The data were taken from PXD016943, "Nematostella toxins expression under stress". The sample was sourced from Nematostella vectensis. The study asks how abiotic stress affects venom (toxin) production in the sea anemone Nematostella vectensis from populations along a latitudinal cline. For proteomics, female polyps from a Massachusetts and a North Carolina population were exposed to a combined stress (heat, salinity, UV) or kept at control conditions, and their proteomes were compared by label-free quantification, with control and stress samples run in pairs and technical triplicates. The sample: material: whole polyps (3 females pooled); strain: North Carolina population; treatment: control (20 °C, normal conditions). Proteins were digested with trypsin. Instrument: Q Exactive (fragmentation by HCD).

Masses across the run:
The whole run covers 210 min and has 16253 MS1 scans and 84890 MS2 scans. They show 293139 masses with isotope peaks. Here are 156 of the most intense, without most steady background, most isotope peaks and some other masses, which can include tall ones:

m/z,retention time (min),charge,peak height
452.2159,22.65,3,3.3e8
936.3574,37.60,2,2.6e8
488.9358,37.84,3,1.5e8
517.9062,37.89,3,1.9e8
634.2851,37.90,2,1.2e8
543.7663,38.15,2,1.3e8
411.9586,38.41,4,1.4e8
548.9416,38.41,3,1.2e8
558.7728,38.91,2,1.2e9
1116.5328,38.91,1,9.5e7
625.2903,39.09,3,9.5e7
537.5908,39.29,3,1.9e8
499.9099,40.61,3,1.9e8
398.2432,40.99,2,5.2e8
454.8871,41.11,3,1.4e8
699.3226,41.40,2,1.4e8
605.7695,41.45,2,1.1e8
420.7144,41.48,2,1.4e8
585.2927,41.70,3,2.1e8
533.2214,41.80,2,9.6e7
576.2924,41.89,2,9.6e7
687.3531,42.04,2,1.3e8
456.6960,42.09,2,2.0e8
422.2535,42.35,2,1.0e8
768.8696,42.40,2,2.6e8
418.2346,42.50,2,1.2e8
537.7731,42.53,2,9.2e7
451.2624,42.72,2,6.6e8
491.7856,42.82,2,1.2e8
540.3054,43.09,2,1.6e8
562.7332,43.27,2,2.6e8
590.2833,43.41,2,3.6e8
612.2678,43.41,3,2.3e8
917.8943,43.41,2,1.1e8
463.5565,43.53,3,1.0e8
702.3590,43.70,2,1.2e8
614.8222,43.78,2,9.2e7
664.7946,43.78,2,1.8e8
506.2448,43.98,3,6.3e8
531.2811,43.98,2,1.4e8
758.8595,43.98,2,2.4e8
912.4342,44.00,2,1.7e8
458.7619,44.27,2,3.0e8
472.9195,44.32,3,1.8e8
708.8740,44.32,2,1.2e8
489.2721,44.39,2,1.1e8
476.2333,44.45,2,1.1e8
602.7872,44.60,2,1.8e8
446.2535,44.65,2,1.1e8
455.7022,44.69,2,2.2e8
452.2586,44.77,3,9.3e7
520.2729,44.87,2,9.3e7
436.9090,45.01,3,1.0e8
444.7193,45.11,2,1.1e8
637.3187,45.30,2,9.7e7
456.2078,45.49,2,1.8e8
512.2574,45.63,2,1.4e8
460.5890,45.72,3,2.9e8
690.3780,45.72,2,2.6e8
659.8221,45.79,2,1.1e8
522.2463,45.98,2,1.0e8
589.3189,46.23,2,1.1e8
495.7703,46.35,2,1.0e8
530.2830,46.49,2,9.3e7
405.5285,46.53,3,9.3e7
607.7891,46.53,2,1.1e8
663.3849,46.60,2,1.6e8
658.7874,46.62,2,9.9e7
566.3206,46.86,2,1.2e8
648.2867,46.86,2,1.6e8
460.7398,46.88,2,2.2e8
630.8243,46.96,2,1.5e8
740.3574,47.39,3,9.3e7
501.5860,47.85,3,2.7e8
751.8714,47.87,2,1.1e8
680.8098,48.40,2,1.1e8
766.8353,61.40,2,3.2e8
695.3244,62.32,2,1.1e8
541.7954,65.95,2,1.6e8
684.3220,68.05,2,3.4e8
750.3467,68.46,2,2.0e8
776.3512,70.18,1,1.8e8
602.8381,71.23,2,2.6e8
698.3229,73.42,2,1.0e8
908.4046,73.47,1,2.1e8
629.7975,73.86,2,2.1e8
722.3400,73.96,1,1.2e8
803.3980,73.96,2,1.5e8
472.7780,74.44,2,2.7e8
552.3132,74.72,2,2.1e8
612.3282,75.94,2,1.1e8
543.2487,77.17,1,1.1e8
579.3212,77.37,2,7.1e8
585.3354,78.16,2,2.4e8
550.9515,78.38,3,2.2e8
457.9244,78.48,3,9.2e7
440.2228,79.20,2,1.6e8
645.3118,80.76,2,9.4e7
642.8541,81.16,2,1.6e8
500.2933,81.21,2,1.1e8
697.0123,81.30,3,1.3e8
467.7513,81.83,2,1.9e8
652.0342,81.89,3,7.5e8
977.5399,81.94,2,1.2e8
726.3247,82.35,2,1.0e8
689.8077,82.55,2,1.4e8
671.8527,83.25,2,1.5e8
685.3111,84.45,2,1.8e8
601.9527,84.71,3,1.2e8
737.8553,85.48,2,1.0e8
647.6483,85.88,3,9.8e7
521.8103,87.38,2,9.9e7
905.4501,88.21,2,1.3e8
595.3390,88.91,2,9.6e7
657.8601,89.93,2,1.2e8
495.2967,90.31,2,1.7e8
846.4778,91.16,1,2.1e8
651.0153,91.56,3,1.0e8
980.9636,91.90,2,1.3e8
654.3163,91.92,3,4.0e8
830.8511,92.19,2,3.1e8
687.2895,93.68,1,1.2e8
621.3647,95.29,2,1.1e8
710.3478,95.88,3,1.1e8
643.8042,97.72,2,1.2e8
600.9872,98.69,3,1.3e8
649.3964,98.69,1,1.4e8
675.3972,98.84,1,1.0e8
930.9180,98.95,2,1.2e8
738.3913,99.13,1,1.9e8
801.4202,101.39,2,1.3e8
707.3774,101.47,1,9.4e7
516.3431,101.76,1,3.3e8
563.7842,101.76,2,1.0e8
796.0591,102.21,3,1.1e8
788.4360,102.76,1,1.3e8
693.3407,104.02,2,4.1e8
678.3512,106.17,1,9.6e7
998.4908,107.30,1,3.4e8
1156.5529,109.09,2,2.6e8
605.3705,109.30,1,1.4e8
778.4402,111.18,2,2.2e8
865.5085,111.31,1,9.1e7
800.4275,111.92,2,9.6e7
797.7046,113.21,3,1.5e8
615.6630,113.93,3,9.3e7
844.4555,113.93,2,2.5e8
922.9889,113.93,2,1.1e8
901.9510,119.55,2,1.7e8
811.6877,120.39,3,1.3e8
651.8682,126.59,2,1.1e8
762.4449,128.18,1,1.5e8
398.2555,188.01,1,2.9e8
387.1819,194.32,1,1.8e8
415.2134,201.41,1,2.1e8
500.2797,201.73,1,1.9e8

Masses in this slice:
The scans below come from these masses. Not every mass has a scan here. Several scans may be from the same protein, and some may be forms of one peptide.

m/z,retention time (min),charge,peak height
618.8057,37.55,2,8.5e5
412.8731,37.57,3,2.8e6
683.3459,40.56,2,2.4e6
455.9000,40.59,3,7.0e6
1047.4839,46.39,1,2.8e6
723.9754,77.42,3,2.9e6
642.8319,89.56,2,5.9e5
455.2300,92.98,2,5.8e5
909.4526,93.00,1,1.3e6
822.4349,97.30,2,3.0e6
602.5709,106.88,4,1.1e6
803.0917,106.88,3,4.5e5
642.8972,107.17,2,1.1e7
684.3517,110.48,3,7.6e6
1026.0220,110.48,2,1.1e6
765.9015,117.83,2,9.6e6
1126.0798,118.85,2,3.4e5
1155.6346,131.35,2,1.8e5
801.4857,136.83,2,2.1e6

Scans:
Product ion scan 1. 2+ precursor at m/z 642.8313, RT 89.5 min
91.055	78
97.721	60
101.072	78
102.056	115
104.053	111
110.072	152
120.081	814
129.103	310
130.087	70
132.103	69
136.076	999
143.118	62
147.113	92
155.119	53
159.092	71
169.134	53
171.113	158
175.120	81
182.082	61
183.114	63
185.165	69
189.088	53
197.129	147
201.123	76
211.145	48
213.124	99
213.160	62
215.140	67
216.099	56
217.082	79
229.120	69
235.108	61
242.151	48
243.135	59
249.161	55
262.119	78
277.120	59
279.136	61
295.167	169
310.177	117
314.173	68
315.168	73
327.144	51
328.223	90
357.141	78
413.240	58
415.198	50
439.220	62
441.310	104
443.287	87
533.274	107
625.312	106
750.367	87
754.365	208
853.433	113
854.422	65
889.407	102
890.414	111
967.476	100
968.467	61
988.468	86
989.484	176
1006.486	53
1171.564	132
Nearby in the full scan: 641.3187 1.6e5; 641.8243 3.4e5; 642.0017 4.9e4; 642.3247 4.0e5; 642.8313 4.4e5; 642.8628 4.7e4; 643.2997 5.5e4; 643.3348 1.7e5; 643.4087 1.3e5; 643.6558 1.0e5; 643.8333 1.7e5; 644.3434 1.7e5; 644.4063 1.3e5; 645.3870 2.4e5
Candidate: IGFNVESVEYK, probability 99%
Protein: a variant or close relative of ADP-ribosylation factor (NEMVEDRAFT_v1g242285, A7S214)
Assigned peaks:
91.055	78	unassigned
97.721	60	unassigned
101.072	78	unassigned
102.056	115	imm(E)
104.053	111	unassigned
110.072	152	unassigned
120.081	814	imm(F)
129.103	310	y1-H2O
130.087	70	y1-NH3
132.103	69	unassigned
136.076	999	imm(Y)
143.118	62	a2
147.113	92	y1
155.119	53	unassigned
159.092	71	unassigned
169.134	53	unassigned
171.113	158	b2
175.120	81	unassigned
182.082	61	unassigned
183.114	63	unassigned
185.165	69	unassigned
189.088	53	internal-ES-CO
197.129	147	unassigned
201.123	76	internal-VE-CO
211.145	48	unassigned
213.124	99	unassigned
213.160	62	unassigned
215.140	67	unassigned
216.099	56	unassigned
217.082	79	internal-ES
229.120	69	internal-VE
235.108	61	unassigned
242.151	48	unassigned
243.135	59	unassigned
249.161	55	unassigned
262.119	78	internal-FN
277.120	59	unassigned
279.136	61	unassigned
295.167	169	unassigned
310.177	117	y2
314.173	68	unassigned
315.168	73	unassigned
327.144	51	unassigned
328.223	90	unassigned
357.141	78	unassigned
413.240	58	unassigned
415.198	50	b4-NH3
439.220	62	y3
441.310	104	unassigned
443.287	87	unassigned
533.274	107	unassigned
625.312	106	unassigned
750.367	87	unassigned
754.365	208	y6
853.433	113	y7
854.422	65	unassigned
889.407	102	unassigned
890.414	111	unassigned
967.476	100	y8
968.467	61	unassigned
988.468	86	unassigned
989.484	176	unassigned
1006.486	53	unassigned
1171.564	132	y10

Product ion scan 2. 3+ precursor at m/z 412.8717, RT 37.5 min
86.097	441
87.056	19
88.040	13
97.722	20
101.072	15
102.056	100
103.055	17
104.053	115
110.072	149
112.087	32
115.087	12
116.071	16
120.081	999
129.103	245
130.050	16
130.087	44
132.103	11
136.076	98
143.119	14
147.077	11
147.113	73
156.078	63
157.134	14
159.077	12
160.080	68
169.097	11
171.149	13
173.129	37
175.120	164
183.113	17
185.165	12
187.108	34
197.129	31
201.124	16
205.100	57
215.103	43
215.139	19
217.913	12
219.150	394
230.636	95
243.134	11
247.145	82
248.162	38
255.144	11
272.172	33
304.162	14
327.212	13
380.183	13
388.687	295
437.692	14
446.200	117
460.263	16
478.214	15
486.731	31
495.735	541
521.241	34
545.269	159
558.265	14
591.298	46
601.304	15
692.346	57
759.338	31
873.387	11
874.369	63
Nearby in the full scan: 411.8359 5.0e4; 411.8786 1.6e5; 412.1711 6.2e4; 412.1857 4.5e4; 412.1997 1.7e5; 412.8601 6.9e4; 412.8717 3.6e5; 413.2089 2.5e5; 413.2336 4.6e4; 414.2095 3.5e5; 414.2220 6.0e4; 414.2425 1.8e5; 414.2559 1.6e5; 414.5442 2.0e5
Candidate: FVVDSNDRER, probability 99%
Protein: ADP-ribosylation factor (NEMVEDRAFT_v1g242285, A7S214)
Assigned peaks:
86.097	441	unassigned
87.056	19	imm(N)
88.040	13	imm(D)
97.722	20	unassigned
101.072	15	unassigned
102.056	100	imm(E)
103.055	17	unassigned
104.053	115	unassigned
110.072	149	unassigned
112.087	32	imm(R-NH3)
115.087	12	unassigned
116.071	16	unassigned
120.081	999	imm(F)
129.103	245	unassigned
130.050	16	unassigned
130.087	44	unassigned
132.103	11	unassigned
136.076	98	unassigned
143.119	14	unassigned
147.077	11	unassigned
147.113	73	unassigned
156.078	63	unassigned
157.134	14	unassigned
159.077	12	unassigned
160.080	68	unassigned
169.097	11	unassigned
171.149	13	unassigned
173.129	37	unassigned
175.120	164	y1
183.113	17	unassigned
185.165	12	unassigned
187.108	34	internal-VD-CO
197.129	31	unassigned
201.124	16	unassigned
205.100	57	unassigned
215.103	43	internal-VD
215.139	19	unassigned
217.913	12	unassigned
219.150	394	a2
230.636	95	y3 2+
243.134	11	unassigned
247.145	82	b2
248.162	38	unassigned
255.144	11	unassigned
272.172	33	unassigned
304.162	14	y2
327.212	13	unassigned
380.183	13	unassigned
388.687	295	y6 2+
437.692	14	y7-NH3 2+
446.200	117	y7 2+
460.263	16	y3
478.214	15	unassigned
486.731	31	y8-H2O 2+
495.735	541	y8 2+
521.241	34	unassigned
545.269	159	y9 2+
558.265	14	y4-NH3
591.298	46	unassigned
601.304	15	unassigned
692.346	57	unassigned
759.338	31	b7-H2O
873.387	11	y7-H2O
874.369	63	y7-NH3

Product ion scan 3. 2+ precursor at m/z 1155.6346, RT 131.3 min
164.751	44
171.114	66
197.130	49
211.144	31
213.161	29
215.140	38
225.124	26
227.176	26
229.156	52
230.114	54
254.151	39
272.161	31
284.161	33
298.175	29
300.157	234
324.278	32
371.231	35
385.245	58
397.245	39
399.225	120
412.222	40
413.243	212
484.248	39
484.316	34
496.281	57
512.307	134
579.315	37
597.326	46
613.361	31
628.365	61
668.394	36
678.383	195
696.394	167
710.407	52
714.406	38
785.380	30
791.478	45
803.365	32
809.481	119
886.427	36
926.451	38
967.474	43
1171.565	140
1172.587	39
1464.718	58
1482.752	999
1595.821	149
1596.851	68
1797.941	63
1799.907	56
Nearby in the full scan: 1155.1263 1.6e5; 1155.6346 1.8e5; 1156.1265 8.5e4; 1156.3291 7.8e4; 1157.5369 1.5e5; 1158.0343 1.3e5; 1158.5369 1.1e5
Candidate: LGEIVTTIPTIGFNVESVEYK selected as M+1, probability 90%
Protein: a variant or close relative of ADP-ribosylation factor (NEMVEDRAFT_v1g242285, A7S214)
Assigned peaks:
164.751	44	unassigned
171.114	66	b2
197.130	49	internal-TI-H2O
211.144	31	internal-IP
213.161	29	internal-IV
215.140	38	internal-TI
225.124	26	unassigned
227.176	26	unassigned
229.156	52	unassigned
230.114	54	unassigned
254.151	39	unassigned
272.161	31	a3
284.161	33	unassigned
298.175	29	unassigned
300.157	234	b3
324.278	32	unassigned
371.231	35	unassigned
385.245	58	a4
397.245	39	unassigned
399.225	120	internal-GEIV
412.222	40	unassigned
413.243	212	b4
484.248	39	unassigned
484.316	34	a5
496.281	57	unassigned
512.307	134	b5
579.315	37	unassigned
597.326	46	unassigned
613.361	31	b6
628.365	61	unassigned
668.394	36	unassigned
678.383	195	unassigned
696.394	167	b7-H2O
710.407	52	unassigned
714.406	38	b7
785.380	30	unassigned
791.478	45	unassigned
803.365	32	unassigned
809.481	119	b8-H2O
886.427	36	unassigned
926.451	38	unassigned
967.474	43	y8
1171.565	140	y10
1172.587	39	unassigned
1464.718	58	unassigned
1482.752	999	y13
1595.821	149	y14
1596.851	68	unassigned
1797.941	63	y16
1799.907	56	unassigned

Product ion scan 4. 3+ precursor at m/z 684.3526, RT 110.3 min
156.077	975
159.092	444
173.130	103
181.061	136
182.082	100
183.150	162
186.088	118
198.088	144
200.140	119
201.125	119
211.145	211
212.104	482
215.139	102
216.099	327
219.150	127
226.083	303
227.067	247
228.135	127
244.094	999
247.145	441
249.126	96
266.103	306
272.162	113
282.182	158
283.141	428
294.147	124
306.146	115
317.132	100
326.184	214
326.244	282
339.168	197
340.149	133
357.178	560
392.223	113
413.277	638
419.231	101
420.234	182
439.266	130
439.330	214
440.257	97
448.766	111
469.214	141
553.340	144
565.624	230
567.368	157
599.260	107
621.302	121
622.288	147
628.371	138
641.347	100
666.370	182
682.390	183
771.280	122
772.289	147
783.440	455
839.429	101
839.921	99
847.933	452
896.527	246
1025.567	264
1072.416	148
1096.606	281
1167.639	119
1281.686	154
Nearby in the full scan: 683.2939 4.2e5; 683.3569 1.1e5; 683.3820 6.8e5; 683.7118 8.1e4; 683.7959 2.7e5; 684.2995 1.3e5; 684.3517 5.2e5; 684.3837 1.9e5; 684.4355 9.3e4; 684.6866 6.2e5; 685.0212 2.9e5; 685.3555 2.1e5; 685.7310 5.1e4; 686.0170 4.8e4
Candidate: QDLPNAMNAAEITDKLGLH, probability 99%
Protein: ADP-ribosylation factor (NEMVEDRAFT_v1g242285, A7S214)
Assigned peaks:
156.077	975	y1
159.092	444	unassigned
173.130	103	unassigned
181.061	136	unassigned
182.082	100	unassigned
183.150	162	internal-LP-CO
186.088	118	internal-NA
198.088	144	unassigned
200.140	119	unassigned
201.125	119	unassigned
211.145	211	internal-LP
212.104	482	internal-PN
215.139	102	internal-IT
216.099	327	a2
219.150	127	unassigned
226.083	303	b2-H2O
227.067	247	b2-NH3
228.135	127	unassigned
244.094	999	b2
247.145	441	unassigned
249.126	96	unassigned
266.103	306	unassigned
272.162	113	unassigned
282.182	158	unassigned
283.141	428	internal-PNA
294.147	124	unassigned
306.146	115	unassigned
317.132	100	unassigned
326.184	214	y3
326.244	282	unassigned
339.168	197	b3-H2O
340.149	133	b3-NH3
357.178	560	b3
392.223	113	y7 2+
413.277	638	unassigned
419.231	101	unassigned
420.234	182	unassigned
439.266	130	y4
439.330	214	unassigned
440.257	97	y8-NH3 2+
448.766	111	y8 2+
469.214	141	unassigned
553.340	144	unassigned
565.624	230	y16 3+
567.368	157	y5
599.260	107	internal-PNAMNA
621.302	121	b6-H2O
622.288	147	b6-NH3
628.371	138	unassigned
641.347	100	y12 2+
666.370	182	unassigned
682.390	183	y6
771.280	122	unassigned
772.289	147	unassigned
783.440	455	y7
839.429	101	unassigned
839.921	99	unassigned
847.933	452	y16 2+
896.527	246	y8
1025.567	264	y9
1072.416	148	unassigned
1096.606	281	y10
1167.639	119	y11
1281.686	154	y12

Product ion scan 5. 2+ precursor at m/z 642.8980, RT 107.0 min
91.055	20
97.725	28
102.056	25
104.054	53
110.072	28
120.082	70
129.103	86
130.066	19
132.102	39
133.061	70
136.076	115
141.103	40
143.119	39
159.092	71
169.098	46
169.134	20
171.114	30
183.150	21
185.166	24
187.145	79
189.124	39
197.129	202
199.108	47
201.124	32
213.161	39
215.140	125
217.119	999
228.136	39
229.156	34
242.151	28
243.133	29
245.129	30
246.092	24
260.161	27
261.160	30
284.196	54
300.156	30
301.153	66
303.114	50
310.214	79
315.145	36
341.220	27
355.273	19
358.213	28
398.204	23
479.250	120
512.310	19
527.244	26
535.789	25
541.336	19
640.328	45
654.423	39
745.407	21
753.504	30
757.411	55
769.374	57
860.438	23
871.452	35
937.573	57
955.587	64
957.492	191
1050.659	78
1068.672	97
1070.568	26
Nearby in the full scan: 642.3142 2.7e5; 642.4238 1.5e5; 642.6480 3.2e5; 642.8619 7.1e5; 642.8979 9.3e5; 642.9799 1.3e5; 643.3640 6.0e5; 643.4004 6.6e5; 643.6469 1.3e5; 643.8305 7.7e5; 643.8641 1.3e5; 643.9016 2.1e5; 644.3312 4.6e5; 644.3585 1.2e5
Candidate: LKLGEIVTTIPT, probability 85%
Protein: ADP-ribosylation factor (NEMVEDRAFT_v1g242285, A7S214)
Assigned peaks:
91.055	20	unassigned
97.725	28	unassigned
102.056	25	y1-H2O
104.054	53	unassigned
110.072	28	unassigned
120.082	70	unassigned
129.103	86	unassigned
130.066	19	unassigned
132.102	39	unassigned
133.061	70	unassigned
136.076	115	unassigned
141.103	40	unassigned
143.119	39	unassigned
159.092	71	unassigned
169.098	46	unassigned
169.134	20	unassigned
171.114	30	unassigned
183.150	21	unassigned
185.166	24	unassigned
187.145	79	unassigned
189.124	39	unassigned
197.129	202	unassigned
199.108	47	y2-H2O
201.124	32	unassigned
213.161	39	unassigned
215.140	125	unassigned
217.119	999	y2
228.136	39	unassigned
229.156	34	unassigned
242.151	28	unassigned
243.133	29	unassigned
245.129	30	unassigned
246.092	24	unassigned
260.161	27	unassigned
261.160	30	unassigned
284.196	54	unassigned
300.156	30	internal-LGE
301.153	66	unassigned
303.114	50	unassigned
310.214	79	unassigned
315.145	36	unassigned
341.220	27	unassigned
355.273	19	b3
358.213	28	unassigned
398.204	23	unassigned
479.250	120	unassigned
512.310	19	unassigned
527.244	26	unassigned
535.789	25	unassigned
541.336	19	b5
640.328	45	unassigned
654.423	39	b6
745.407	21	unassigned
753.504	30	unassigned
757.411	55	unassigned
769.374	57	unassigned
860.438	23	unassigned
871.452	35	unassigned
937.573	57	b9-H2O
955.587	64	b9
957.492	191	unassigned
1050.659	78	b10-H2O
1068.672	97	b10
1070.568	26	unassigned

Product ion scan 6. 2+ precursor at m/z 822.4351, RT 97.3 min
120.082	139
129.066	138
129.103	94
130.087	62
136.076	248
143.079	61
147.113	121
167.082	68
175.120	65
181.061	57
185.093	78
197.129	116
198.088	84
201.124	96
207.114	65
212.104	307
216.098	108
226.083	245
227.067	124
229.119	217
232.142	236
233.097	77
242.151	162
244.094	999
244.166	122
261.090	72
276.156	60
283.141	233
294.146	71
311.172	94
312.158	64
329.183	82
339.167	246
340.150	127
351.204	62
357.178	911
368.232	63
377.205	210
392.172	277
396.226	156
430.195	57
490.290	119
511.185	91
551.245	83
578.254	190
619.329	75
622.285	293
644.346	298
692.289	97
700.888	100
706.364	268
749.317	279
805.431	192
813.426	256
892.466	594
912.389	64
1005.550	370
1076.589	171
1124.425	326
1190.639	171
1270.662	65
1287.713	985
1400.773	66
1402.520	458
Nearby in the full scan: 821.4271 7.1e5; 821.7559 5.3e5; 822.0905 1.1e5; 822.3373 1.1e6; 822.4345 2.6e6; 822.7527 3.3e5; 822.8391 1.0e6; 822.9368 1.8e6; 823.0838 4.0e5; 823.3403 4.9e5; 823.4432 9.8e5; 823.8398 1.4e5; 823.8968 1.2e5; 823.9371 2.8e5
Candidate: QDLPNALSVSEITEK, probability 99%
Protein: a variant or close relative of ADP-ribosylation factor (NEMVEDRAFT_v1g242285, A7S214)
Assigned peaks:
120.082	139	unassigned
129.066	138	unassigned
129.103	94	y1-H2O
130.087	62	y1-NH3
136.076	248	unassigned
143.079	61	unassigned
147.113	121	y1
167.082	68	unassigned
175.120	65	unassigned
181.061	57	unassigned
185.093	78	unassigned
197.129	116	unassigned
198.088	84	unassigned
201.124	96	internal-LS
207.114	65	unassigned
212.104	307	internal-PN
216.098	108	a2
226.083	245	b2-H2O
227.067	124	b2-NH3
229.119	217	internal-DL
232.142	236	unassigned
233.097	77	unassigned
242.151	162	unassigned
244.094	999	b2
244.166	122	unassigned
261.090	72	unassigned
276.156	60	y2
283.141	233	internal-PNA
294.146	71	unassigned
311.172	94	unassigned
312.158	64	unassigned
329.183	82	a3
339.167	246	b3-H2O
340.150	127	b3-NH3
351.204	62	unassigned
357.178	911	b3
368.232	63	unassigned
377.205	210	y3
392.172	277	unassigned
396.226	156	internal-LPNA
430.195	57	unassigned
490.290	119	y4
511.185	91	unassigned
551.245	83	b5-NH3
578.254	190	unassigned
619.329	75	y5
622.285	293	b6-NH3
644.346	298	y12 2+
692.289	97	unassigned
700.888	100	y13 2+
706.364	268	y6
749.317	279	unassigned
805.431	192	y7
813.426	256	precursor-H2O 2+
892.466	594	y8
912.389	64	unassigned
1005.550	370	y9
1076.589	171	y10
1124.425	326	unassigned
1190.639	171	y11
1270.662	65	y12-NH3
1287.713	985	unassigned
1400.773	66	y13
1402.520	458	unassigned

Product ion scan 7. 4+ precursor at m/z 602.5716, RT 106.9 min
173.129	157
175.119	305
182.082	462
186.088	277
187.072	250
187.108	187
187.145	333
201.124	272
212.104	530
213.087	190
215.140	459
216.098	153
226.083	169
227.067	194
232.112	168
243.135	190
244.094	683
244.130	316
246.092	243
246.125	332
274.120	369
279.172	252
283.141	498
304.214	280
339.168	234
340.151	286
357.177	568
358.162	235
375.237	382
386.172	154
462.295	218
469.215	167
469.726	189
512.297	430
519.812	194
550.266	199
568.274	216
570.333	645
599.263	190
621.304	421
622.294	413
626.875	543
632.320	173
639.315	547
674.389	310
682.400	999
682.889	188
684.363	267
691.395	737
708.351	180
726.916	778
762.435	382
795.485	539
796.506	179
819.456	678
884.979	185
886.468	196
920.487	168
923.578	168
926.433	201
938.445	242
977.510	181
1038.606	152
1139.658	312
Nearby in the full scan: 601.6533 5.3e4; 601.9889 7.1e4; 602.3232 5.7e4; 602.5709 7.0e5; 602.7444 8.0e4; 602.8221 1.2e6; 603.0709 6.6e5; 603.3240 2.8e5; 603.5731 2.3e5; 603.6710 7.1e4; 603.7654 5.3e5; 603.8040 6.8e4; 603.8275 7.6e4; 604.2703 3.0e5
Against scan 4, this peptide measures about 356.22 Da heavier. The peaks in common include scan 4's b2 and b3. Moved by the same mass: that scan's y1 to 512.297 (y4 here), y3 to 682.400 (y6 here), y4 to 795.485 (y7 here), y5 to 923.578 (y8 here), y6 to 1038.606 (y9 here).
Candidate: QDLPNAMNAAEITDKLGLHSLR, probability 99%
Protein: ADP-ribosylation factor (NEMVEDRAFT_v1g242285, A7S214)
Assigned peaks:
173.129	157	internal-SL-CO
175.119	305	y1
182.082	462	unassigned
186.088	277	internal-NA
187.072	250	unassigned
187.108	187	unassigned
187.145	333	internal-IT-CO
201.124	272	internal-SL
212.104	530	internal-PN
213.087	190	unassigned
215.140	459	internal-IT
216.098	153	a2
226.083	169	b2-H2O
227.067	194	b2-NH3
232.112	168	unassigned
243.135	190	internal-EI
244.094	683	b2
244.130	316	internal-DK
246.092	243	internal-MN
246.125	332	unassigned
274.120	369	unassigned
279.172	252	unassigned
283.141	498	internal-PNA
304.214	280	unassigned
339.168	234	b3-H2O
340.151	286	b3-NH3
357.177	568	b3
358.162	235	unassigned
375.237	382	y3
386.172	154	unassigned
462.295	218	y8 2+
469.215	167	unassigned
469.726	189	unassigned
512.297	430	y4
519.812	194	y9 2+
550.266	199	b5-H2O
568.274	216	b5
570.333	645	y10 2+
599.263	190	internal-PNAMNA
621.304	421	b6-H2O
622.294	413	b6-NH3
626.875	543	y11 2+
632.320	173	unassigned
639.315	547	b6
674.389	310	unassigned
682.400	999	y6
682.889	188	y12-NH3 2+
684.363	267	y19 3+
691.395	737	y12 2+
708.351	180	unassigned
726.916	778	y13 2+
762.435	382	y14 2+
795.485	539	y7
796.506	179	unassigned
819.456	678	y15 2+
884.979	185	y16 2+
886.468	196	unassigned
920.487	168	y17 2+
923.578	168	y8
926.433	201	unassigned
938.445	242	unassigned
977.510	181	y18 2+
1038.606	152	y9
1139.658	312	y10

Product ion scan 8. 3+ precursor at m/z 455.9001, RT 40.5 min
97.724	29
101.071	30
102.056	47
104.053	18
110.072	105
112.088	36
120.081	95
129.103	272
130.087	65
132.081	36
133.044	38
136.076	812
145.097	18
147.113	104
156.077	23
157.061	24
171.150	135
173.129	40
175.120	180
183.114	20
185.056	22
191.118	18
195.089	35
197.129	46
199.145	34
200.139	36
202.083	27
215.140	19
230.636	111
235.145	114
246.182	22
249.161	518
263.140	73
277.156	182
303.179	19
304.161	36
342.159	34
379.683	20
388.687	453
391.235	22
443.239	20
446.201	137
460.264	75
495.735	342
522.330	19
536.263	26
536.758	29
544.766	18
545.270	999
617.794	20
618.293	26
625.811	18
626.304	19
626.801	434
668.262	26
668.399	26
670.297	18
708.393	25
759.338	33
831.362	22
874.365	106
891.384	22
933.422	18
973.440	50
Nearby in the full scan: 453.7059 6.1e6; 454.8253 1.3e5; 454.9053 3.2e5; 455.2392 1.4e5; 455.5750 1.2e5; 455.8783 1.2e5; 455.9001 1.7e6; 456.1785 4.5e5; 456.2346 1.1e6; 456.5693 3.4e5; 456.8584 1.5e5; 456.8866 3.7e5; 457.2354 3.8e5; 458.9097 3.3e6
Candidate: IYVVDSNDRER, probability 99%
Protein: a variant or close relative of ADP-ribosylation factor (NEMVEDRAFT_v1g242285, A7S214)
Assigned peaks:
97.724	29	unassigned
101.071	30	unassigned
102.056	47	imm(E)
104.053	18	unassigned
110.072	105	unassigned
112.088	36	imm(R-NH3)
120.081	95	unassigned
129.103	272	unassigned
130.087	65	unassigned
132.081	36	unassigned
133.044	38	unassigned
136.076	812	imm(Y)
145.097	18	unassigned
147.113	104	unassigned
156.077	23	unassigned
157.061	24	unassigned
171.150	135	internal-VV-CO
173.129	40	unassigned
175.120	180	y1
183.114	20	unassigned
185.056	22	unassigned
191.118	18	unassigned
195.089	35	unassigned
197.129	46	unassigned
199.145	34	internal-VV
200.139	36	unassigned
202.083	27	internal-SN
215.140	19	unassigned
230.636	111	y3 2+
235.145	114	internal-YV-CO
246.182	22	unassigned
249.161	518	a2
263.140	73	internal-YV
277.156	182	b2
303.179	19	unassigned
304.161	36	y2
342.159	34	unassigned
379.683	20	y6-H2O 2+
388.687	453	y6 2+
391.235	22	unassigned
443.239	20	y3-NH3
446.201	137	y7 2+
460.264	75	y3
495.735	342	y8 2+
522.330	19	unassigned
536.263	26	y9-H2O 2+
536.758	29	y9-NH3 2+
544.766	18	unassigned
545.270	999	y9 2+
617.794	20	y10-H2O 2+
618.293	26	y10-NH3 2+
625.811	18	unassigned
626.304	19	unassigned
626.801	434	y10 2+
668.262	26	unassigned
668.399	26	unassigned
670.297	18	unassigned
708.393	25	unassigned
759.338	33	y6-NH3
831.362	22	unassigned
874.365	106	y7-NH3
891.384	22	unassigned
933.422	18	unassigned
973.440	50	y8-NH3

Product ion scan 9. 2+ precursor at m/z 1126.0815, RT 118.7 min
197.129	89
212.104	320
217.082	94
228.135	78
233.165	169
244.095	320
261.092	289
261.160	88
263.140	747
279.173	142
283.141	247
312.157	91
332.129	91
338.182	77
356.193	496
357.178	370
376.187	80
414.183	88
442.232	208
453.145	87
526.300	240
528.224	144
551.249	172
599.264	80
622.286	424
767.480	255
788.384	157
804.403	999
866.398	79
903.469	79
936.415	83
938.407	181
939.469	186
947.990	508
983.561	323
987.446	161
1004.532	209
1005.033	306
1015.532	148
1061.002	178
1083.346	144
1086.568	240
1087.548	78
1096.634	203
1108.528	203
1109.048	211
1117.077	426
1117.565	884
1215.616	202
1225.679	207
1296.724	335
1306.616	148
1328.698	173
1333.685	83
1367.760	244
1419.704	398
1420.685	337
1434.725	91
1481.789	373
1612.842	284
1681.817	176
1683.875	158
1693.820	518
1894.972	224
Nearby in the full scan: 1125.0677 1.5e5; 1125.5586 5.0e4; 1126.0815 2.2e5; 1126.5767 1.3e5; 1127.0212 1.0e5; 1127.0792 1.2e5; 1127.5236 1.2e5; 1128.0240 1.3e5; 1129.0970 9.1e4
Relative to scan 7, this peptide measures about 156.11 Da lighter. The peaks in common include that scan's b2 and b3. Shifted by that mass: that scan's y4 to 356.193 (y3 here), y6 to 526.300 (y5 here), y8 to 767.480 (y7 here), y10 to 983.561 (y9 here).
Candidate: QDLPNAMNAAEITDKLGLHSL, probability 99%
Protein: ADP-ribosylation factor (NEMVEDRAFT_v1g242285, A7S214)
Assigned peaks:
197.129	89	unassigned
212.104	320	internal-PN
217.082	94	internal-TD
228.135	78	unassigned
233.165	169	unassigned
244.095	320	b2
261.092	289	unassigned
261.160	88	unassigned
263.140	747	unassigned
279.173	142	unassigned
283.141	247	internal-PNA
312.157	91	unassigned
332.129	91	unassigned
338.182	77	y3-H2O
356.193	496	y3
357.178	370	b3
376.187	80	unassigned
414.183	88	internal-PNAM
442.232	208	unassigned
453.145	87	unassigned
526.300	240	y5
528.224	144	internal-PNAMN
551.249	172	b5-NH3
599.264	80	internal-PNAMNA
622.286	424	b6-NH3
767.480	255	y7
788.384	157	unassigned
804.403	999	unassigned
866.398	79	unassigned
903.469	79	unassigned
936.415	83	unassigned
938.407	181	b9-NH3
939.469	186	b18-H2O 2+
947.990	508	y18 2+
983.561	323	y9
987.446	161	unassigned
1004.532	209	y19 2+
1005.033	306	y19 2+ isotope
1015.532	148	unassigned
1061.002	178	unassigned
1083.346	144	unassigned
1086.568	240	unassigned
1087.548	78	unassigned
1096.634	203	y10
1108.528	203	unassigned
1109.048	211	unassigned
1117.077	426	precursor-H2O 2+
1117.565	884	precursor-NH3 2+
1215.616	202	unassigned
1225.679	207	y11
1296.724	335	y12
1306.616	148	unassigned
1328.698	173	unassigned
1333.685	83	unassigned
1367.760	244	y13
1419.704	398	unassigned
1420.685	337	unassigned
1434.725	91	unassigned
1481.789	373	y14
1612.842	284	y15
1681.817	176	unassigned
1683.875	158	y16
1693.820	518	unassigned
1894.972	224	y18

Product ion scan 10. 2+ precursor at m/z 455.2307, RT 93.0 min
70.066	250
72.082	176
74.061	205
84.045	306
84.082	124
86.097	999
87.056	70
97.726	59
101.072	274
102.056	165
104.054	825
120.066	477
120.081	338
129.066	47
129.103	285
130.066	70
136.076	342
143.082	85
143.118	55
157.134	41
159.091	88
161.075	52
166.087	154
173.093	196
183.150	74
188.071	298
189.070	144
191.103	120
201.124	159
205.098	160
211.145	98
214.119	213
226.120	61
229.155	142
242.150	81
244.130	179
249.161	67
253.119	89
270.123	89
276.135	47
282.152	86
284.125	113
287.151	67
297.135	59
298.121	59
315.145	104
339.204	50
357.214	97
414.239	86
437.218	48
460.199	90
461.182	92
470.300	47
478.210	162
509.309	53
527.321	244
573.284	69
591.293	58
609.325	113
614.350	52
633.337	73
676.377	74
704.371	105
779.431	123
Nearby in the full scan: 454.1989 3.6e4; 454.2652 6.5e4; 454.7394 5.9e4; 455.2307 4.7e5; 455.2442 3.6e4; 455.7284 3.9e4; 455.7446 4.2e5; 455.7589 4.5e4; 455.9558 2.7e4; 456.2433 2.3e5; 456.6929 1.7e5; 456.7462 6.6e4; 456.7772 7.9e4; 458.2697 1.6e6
Candidate: QWYIQAT, probability 98%
Protein: ADP-ribosylation factor (NEMVEDRAFT_v1g242285, A7S214)
Assigned peaks:
70.066	250	unassigned
72.082	176	unassigned
74.061	205	imm(T)
84.045	306	imm(Q-NH3)
84.082	124	unassigned
86.097	999	imm(L/I)
87.056	70	unassigned
97.726	59	unassigned
101.072	274	a1
102.056	165	y1-H2O
104.054	825	unassigned
120.066	477	y1
120.081	338	unassigned
129.066	47	unassigned
129.103	285	unassigned
130.066	70	unassigned
136.076	342	imm(Y)
143.082	85	unassigned
143.118	55	unassigned
157.134	41	unassigned
159.091	88	imm(W)
161.075	52	unassigned
166.087	154	unassigned
173.093	196	y2-H2O
183.150	74	unassigned
188.071	298	unassigned
189.070	144	unassigned
191.103	120	y2
201.124	159	unassigned
205.098	160	unassigned
211.145	98	unassigned
214.119	213	unassigned
226.120	61	unassigned
229.155	142	unassigned
242.150	81	unassigned
244.130	179	unassigned
249.161	67	unassigned
253.119	89	unassigned
270.123	89	unassigned
276.135	47	unassigned
282.152	86	unassigned
284.125	113	unassigned
287.151	67	a2
297.135	59	b2-H2O
298.121	59	b2-NH3
315.145	104	b2
339.204	50	unassigned
357.214	97	unassigned
414.239	86	y4-H2O
437.218	48	unassigned
460.199	90	b3-H2O
461.182	92	b3-NH3
470.300	47	unassigned
478.210	162	b3
509.309	53	unassigned
527.321	244	unassigned
573.284	69	b4-H2O
591.293	58	b4
609.325	113	unassigned
614.350	52	unassigned
633.337	73	unassigned
676.377	74	unassigned
704.371	105	unassigned
779.431	123	unassigned

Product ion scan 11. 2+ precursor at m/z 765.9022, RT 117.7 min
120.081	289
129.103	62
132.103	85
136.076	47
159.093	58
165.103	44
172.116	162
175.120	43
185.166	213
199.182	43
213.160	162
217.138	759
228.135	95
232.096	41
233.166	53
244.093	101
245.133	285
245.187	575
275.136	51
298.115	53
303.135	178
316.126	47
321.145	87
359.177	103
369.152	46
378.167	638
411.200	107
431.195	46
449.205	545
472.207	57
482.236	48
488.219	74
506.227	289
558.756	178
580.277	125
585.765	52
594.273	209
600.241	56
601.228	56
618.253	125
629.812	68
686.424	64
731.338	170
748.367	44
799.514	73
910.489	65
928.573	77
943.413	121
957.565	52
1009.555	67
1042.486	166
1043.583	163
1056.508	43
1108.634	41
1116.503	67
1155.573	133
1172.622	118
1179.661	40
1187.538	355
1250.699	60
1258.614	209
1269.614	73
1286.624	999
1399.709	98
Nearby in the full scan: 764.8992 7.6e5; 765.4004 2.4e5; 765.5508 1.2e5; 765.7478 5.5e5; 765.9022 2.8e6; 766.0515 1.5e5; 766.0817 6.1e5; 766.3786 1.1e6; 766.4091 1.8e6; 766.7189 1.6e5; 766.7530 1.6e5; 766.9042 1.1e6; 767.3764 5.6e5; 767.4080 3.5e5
Candidate: MLNEDELRDAVLL, probability 99%
Protein: ADP-ribosylation factor (NEMVEDRAFT_v1g242285, A7S214)
Assigned peaks:
120.081	289	unassigned
129.103	62	unassigned
132.103	85	y1
136.076	47	unassigned
159.093	58	unassigned
165.103	44	unassigned
172.116	162	unassigned
175.120	43	unassigned
185.166	213	internal-VL-CO
199.182	43	unassigned
213.160	162	internal-VL
217.138	759	a2
228.135	95	internal-LN
232.096	41	unassigned
233.166	53	unassigned
244.093	101	internal-NE
245.133	285	b2
245.187	575	y2
275.136	51	unassigned
298.115	53	unassigned
303.135	178	unassigned
316.126	47	unassigned
321.145	87	unassigned
359.177	103	b3
369.152	46	unassigned
378.167	638	unassigned
411.200	107	unassigned
431.195	46	unassigned
449.205	545	unassigned
472.207	57	internal-LNED
482.236	48	unassigned
488.219	74	b4
506.227	289	unassigned
558.756	178	b9 2+
580.277	125	unassigned
585.765	52	b10-NH3 2+
594.273	209	b10 2+
600.241	56	unassigned
601.228	56	unassigned
618.253	125	unassigned
629.812	68	unassigned
686.424	64	y6
731.338	170	unassigned
748.367	44	unassigned
799.514	73	y7
910.489	65	unassigned
928.573	77	unassigned
943.413	121	unassigned
957.565	52	unassigned
1009.555	67	unassigned
1042.486	166	unassigned
1043.583	163	y9
1056.508	43	unassigned
1108.634	41	unassigned
1116.503	67	b9
1155.573	133	unassigned
1172.622	118	y10
1179.661	40	unassigned
1187.538	355	b10
1250.699	60	unassigned
1258.614	209	a11
1269.614	73	unassigned
1286.624	999	b11
1399.709	98	b12

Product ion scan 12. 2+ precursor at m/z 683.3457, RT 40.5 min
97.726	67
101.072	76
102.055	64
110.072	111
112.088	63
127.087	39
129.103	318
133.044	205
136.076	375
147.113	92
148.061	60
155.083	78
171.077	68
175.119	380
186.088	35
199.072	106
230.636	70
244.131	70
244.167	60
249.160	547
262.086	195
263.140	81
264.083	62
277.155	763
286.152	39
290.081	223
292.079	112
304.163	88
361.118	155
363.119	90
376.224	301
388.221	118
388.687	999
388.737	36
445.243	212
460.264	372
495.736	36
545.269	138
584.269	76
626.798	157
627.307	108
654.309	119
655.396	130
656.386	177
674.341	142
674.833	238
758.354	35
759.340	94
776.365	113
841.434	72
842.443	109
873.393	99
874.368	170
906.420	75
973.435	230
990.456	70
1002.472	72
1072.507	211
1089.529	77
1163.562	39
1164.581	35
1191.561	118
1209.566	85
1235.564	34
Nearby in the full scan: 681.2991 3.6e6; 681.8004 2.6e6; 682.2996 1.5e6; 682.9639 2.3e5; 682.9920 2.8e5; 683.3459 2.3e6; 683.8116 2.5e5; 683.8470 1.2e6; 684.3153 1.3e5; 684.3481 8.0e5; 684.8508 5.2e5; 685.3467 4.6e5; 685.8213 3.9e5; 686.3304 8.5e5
The same neutral mass as scan 8, at another charge and at about the same time. Shared peaks include that scan's b2, y1, y2, y3, y6 2+, y8 2+, y9 2+ and y10 2+.
Candidate: IYVVDSNDRER, probability 99%
Protein: a variant or close relative of ADP-ribosylation factor (NEMVEDRAFT_v1g242285, A7S214)
Assigned peaks:
97.726	67	unassigned
101.072	76	unassigned
102.055	64	imm(E)
110.072	111	unassigned
112.088	63	imm(R-NH3)
127.087	39	unassigned
129.103	318	unassigned
133.044	205	unassigned
136.076	375	imm(Y)
147.113	92	unassigned
148.061	60	unassigned
155.083	78	unassigned
171.077	68	unassigned
175.119	380	y1
186.088	35	unassigned
199.072	106	unassigned
230.636	70	unassigned
244.131	70	unassigned
244.167	60	unassigned
249.160	547	a2
262.086	195	unassigned
263.140	81	internal-YV
264.083	62	unassigned
277.155	763	b2
286.152	39	y2-H2O
290.081	223	unassigned
292.079	112	unassigned
304.163	88	y2
361.118	155	unassigned
363.119	90	unassigned
376.224	301	b3
388.221	118	unassigned
388.687	999	y6 2+
388.737	36	unassigned
445.243	212	unassigned
460.264	372	y3
495.736	36	y8 2+
545.269	138	y9 2+
584.269	76	unassigned
626.798	157	y10 2+
627.307	108	unassigned
654.309	119	unassigned
655.396	130	unassigned
656.386	177	unassigned
674.341	142	precursor-H2O 2+
674.833	238	precursor-NH3 2+
758.354	35	y6-H2O
759.340	94	y6-NH3
776.365	113	y6
841.434	72	unassigned
842.443	109	unassigned
873.393	99	unassigned
874.368	170	y7-NH3
906.420	75	b8
973.435	230	y8-NH3
990.456	70	y8
1002.472	72	unassigned
1072.507	211	y9-NH3
1089.529	77	y9
1163.562	39	unassigned
1164.581	35	unassigned
1191.561	118	b10
1209.566	85	unassigned
1235.564	34	y10-NH3

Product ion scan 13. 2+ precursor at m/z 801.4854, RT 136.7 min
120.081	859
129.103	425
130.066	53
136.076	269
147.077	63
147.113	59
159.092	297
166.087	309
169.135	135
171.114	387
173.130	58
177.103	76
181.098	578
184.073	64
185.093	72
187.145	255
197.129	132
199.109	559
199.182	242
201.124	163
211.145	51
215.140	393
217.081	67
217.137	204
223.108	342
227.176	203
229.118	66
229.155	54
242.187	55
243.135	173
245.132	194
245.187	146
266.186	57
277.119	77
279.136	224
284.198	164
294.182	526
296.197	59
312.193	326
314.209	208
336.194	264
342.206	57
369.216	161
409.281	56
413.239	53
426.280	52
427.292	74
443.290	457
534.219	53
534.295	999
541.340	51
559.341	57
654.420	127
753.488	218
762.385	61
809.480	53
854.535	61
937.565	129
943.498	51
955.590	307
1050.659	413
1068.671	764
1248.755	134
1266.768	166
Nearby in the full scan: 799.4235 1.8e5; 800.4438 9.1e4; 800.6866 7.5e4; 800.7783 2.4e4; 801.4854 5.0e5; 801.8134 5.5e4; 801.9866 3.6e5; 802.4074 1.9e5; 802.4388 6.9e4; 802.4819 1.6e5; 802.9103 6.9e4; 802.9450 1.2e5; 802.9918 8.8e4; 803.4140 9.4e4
Relative to scan 5, this peptide measures about 317.17 Da heavier. Recurring here: that scan's b5, b6, b9 and b10. Moved by the same mass: that scan's y2 to 534.295 (y5 here).
Candidate: LKLGEIVTTIPTIGF, probability 99%
Protein: ADP-ribosylation factor (NEMVEDRAFT_v1g242285, A7S214)
Assigned peaks:
120.081	859	imm(F)
129.103	425	unassigned
130.066	53	unassigned
136.076	269	unassigned
147.077	63	unassigned
147.113	59	unassigned
159.092	297	unassigned
166.087	309	y1
169.135	135	unassigned
171.114	387	unassigned
173.130	58	unassigned
177.103	76	unassigned
181.098	578	unassigned
184.073	64	unassigned
185.093	72	unassigned
187.145	255	unassigned
197.129	132	unassigned
199.109	559	unassigned
199.182	242	unassigned
201.124	163	unassigned
211.145	51	unassigned
215.140	393	unassigned
217.081	67	unassigned
217.137	204	unassigned
223.108	342	y2
227.176	203	unassigned
229.118	66	unassigned
229.155	54	unassigned
242.187	55	b2
243.135	173	unassigned
245.132	194	unassigned
245.187	146	unassigned
266.186	57	unassigned
277.119	77	unassigned
279.136	224	unassigned
284.198	164	unassigned
294.182	526	internal-TIP-H2O
296.197	59	internal-IVT-H2O
312.193	326	internal-TIP
314.209	208	internal-IVT
336.194	264	y3
342.206	57	internal-EIV
369.216	161	internal-PTIG
409.281	56	unassigned
413.239	53	internal-LGEI
426.280	52	unassigned
427.292	74	unassigned
443.290	457	unassigned
534.219	53	unassigned
534.295	999	y5
541.340	51	b5
559.341	57	unassigned
654.420	127	b6
753.488	218	b7
762.385	61	unassigned
809.480	53	unassigned
854.535	61	b8
937.565	129	b9-H2O
943.498	51	unassigned
955.590	307	b9
1050.659	413	b10-H2O
1068.671	764	b10
1248.755	134	b12-H2O
1266.768	166	b12

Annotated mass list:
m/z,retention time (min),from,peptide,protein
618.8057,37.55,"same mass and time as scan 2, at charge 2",FVVDSNDRER,ADP-ribosylation factor (A7S214)
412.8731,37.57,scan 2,FVVDSNDRER,ADP-ribosylation factor (A7S214)
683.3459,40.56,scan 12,IYVVDSNDRER,a variant or close relative of ADP-ribosylation factor (A7S214)
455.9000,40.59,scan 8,IYVVDSNDRER,a variant or close relative of ADP-ribosylation factor (A7S214)
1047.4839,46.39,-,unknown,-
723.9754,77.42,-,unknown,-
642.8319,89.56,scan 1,IGFNVESVEYK,a variant or close relative of ADP-ribosylation factor (A7S214)
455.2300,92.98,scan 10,QWYIQAT,ADP-ribosylation factor (A7S214)
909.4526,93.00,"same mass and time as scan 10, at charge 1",QWYIQAT,ADP-ribosylation factor (A7S214)
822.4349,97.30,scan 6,QDLPNALSVSEITEK,a variant or close relative of ADP-ribosylation factor (A7S214)
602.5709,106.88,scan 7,QDLPNAMNAAEITDKLGLHSLR,ADP-ribosylation factor (A7S214)
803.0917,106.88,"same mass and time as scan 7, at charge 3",QDLPNAMNAAEITDKLGLHSLR,ADP-ribosylation factor (A7S214)
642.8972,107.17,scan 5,LKLGEIVTTIPT,ADP-ribosylation factor (A7S214)
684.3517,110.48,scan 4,QDLPNAMNAAEITDKLGLH,ADP-ribosylation factor (A7S214)
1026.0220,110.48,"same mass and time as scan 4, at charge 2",QDLPNAMNAAEITDKLGLH,ADP-ribosylation factor (A7S214)
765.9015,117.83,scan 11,MLNEDELRDAVLL,ADP-ribosylation factor (A7S214)
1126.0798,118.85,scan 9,QDLPNAMNAAEITDKLGLHSL,ADP-ribosylation factor (A7S214)
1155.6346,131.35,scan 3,LGEIVTTIPTIGFNVESVEYK selected as M+1,a variant or close relative of ADP-ribosylation factor (A7S214)
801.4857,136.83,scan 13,LKLGEIVTTIPTIGF,ADP-ribosylation factor (A7S214)

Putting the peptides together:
- Scans 1, 2, 3, 4, 5, 6, 7, 8, 9, 10, 11, 12 and 13: 12 peptides of ADP-ribosylation factor (NEMVEDRAFT_v1g242285, A7S214) or of its close relatives.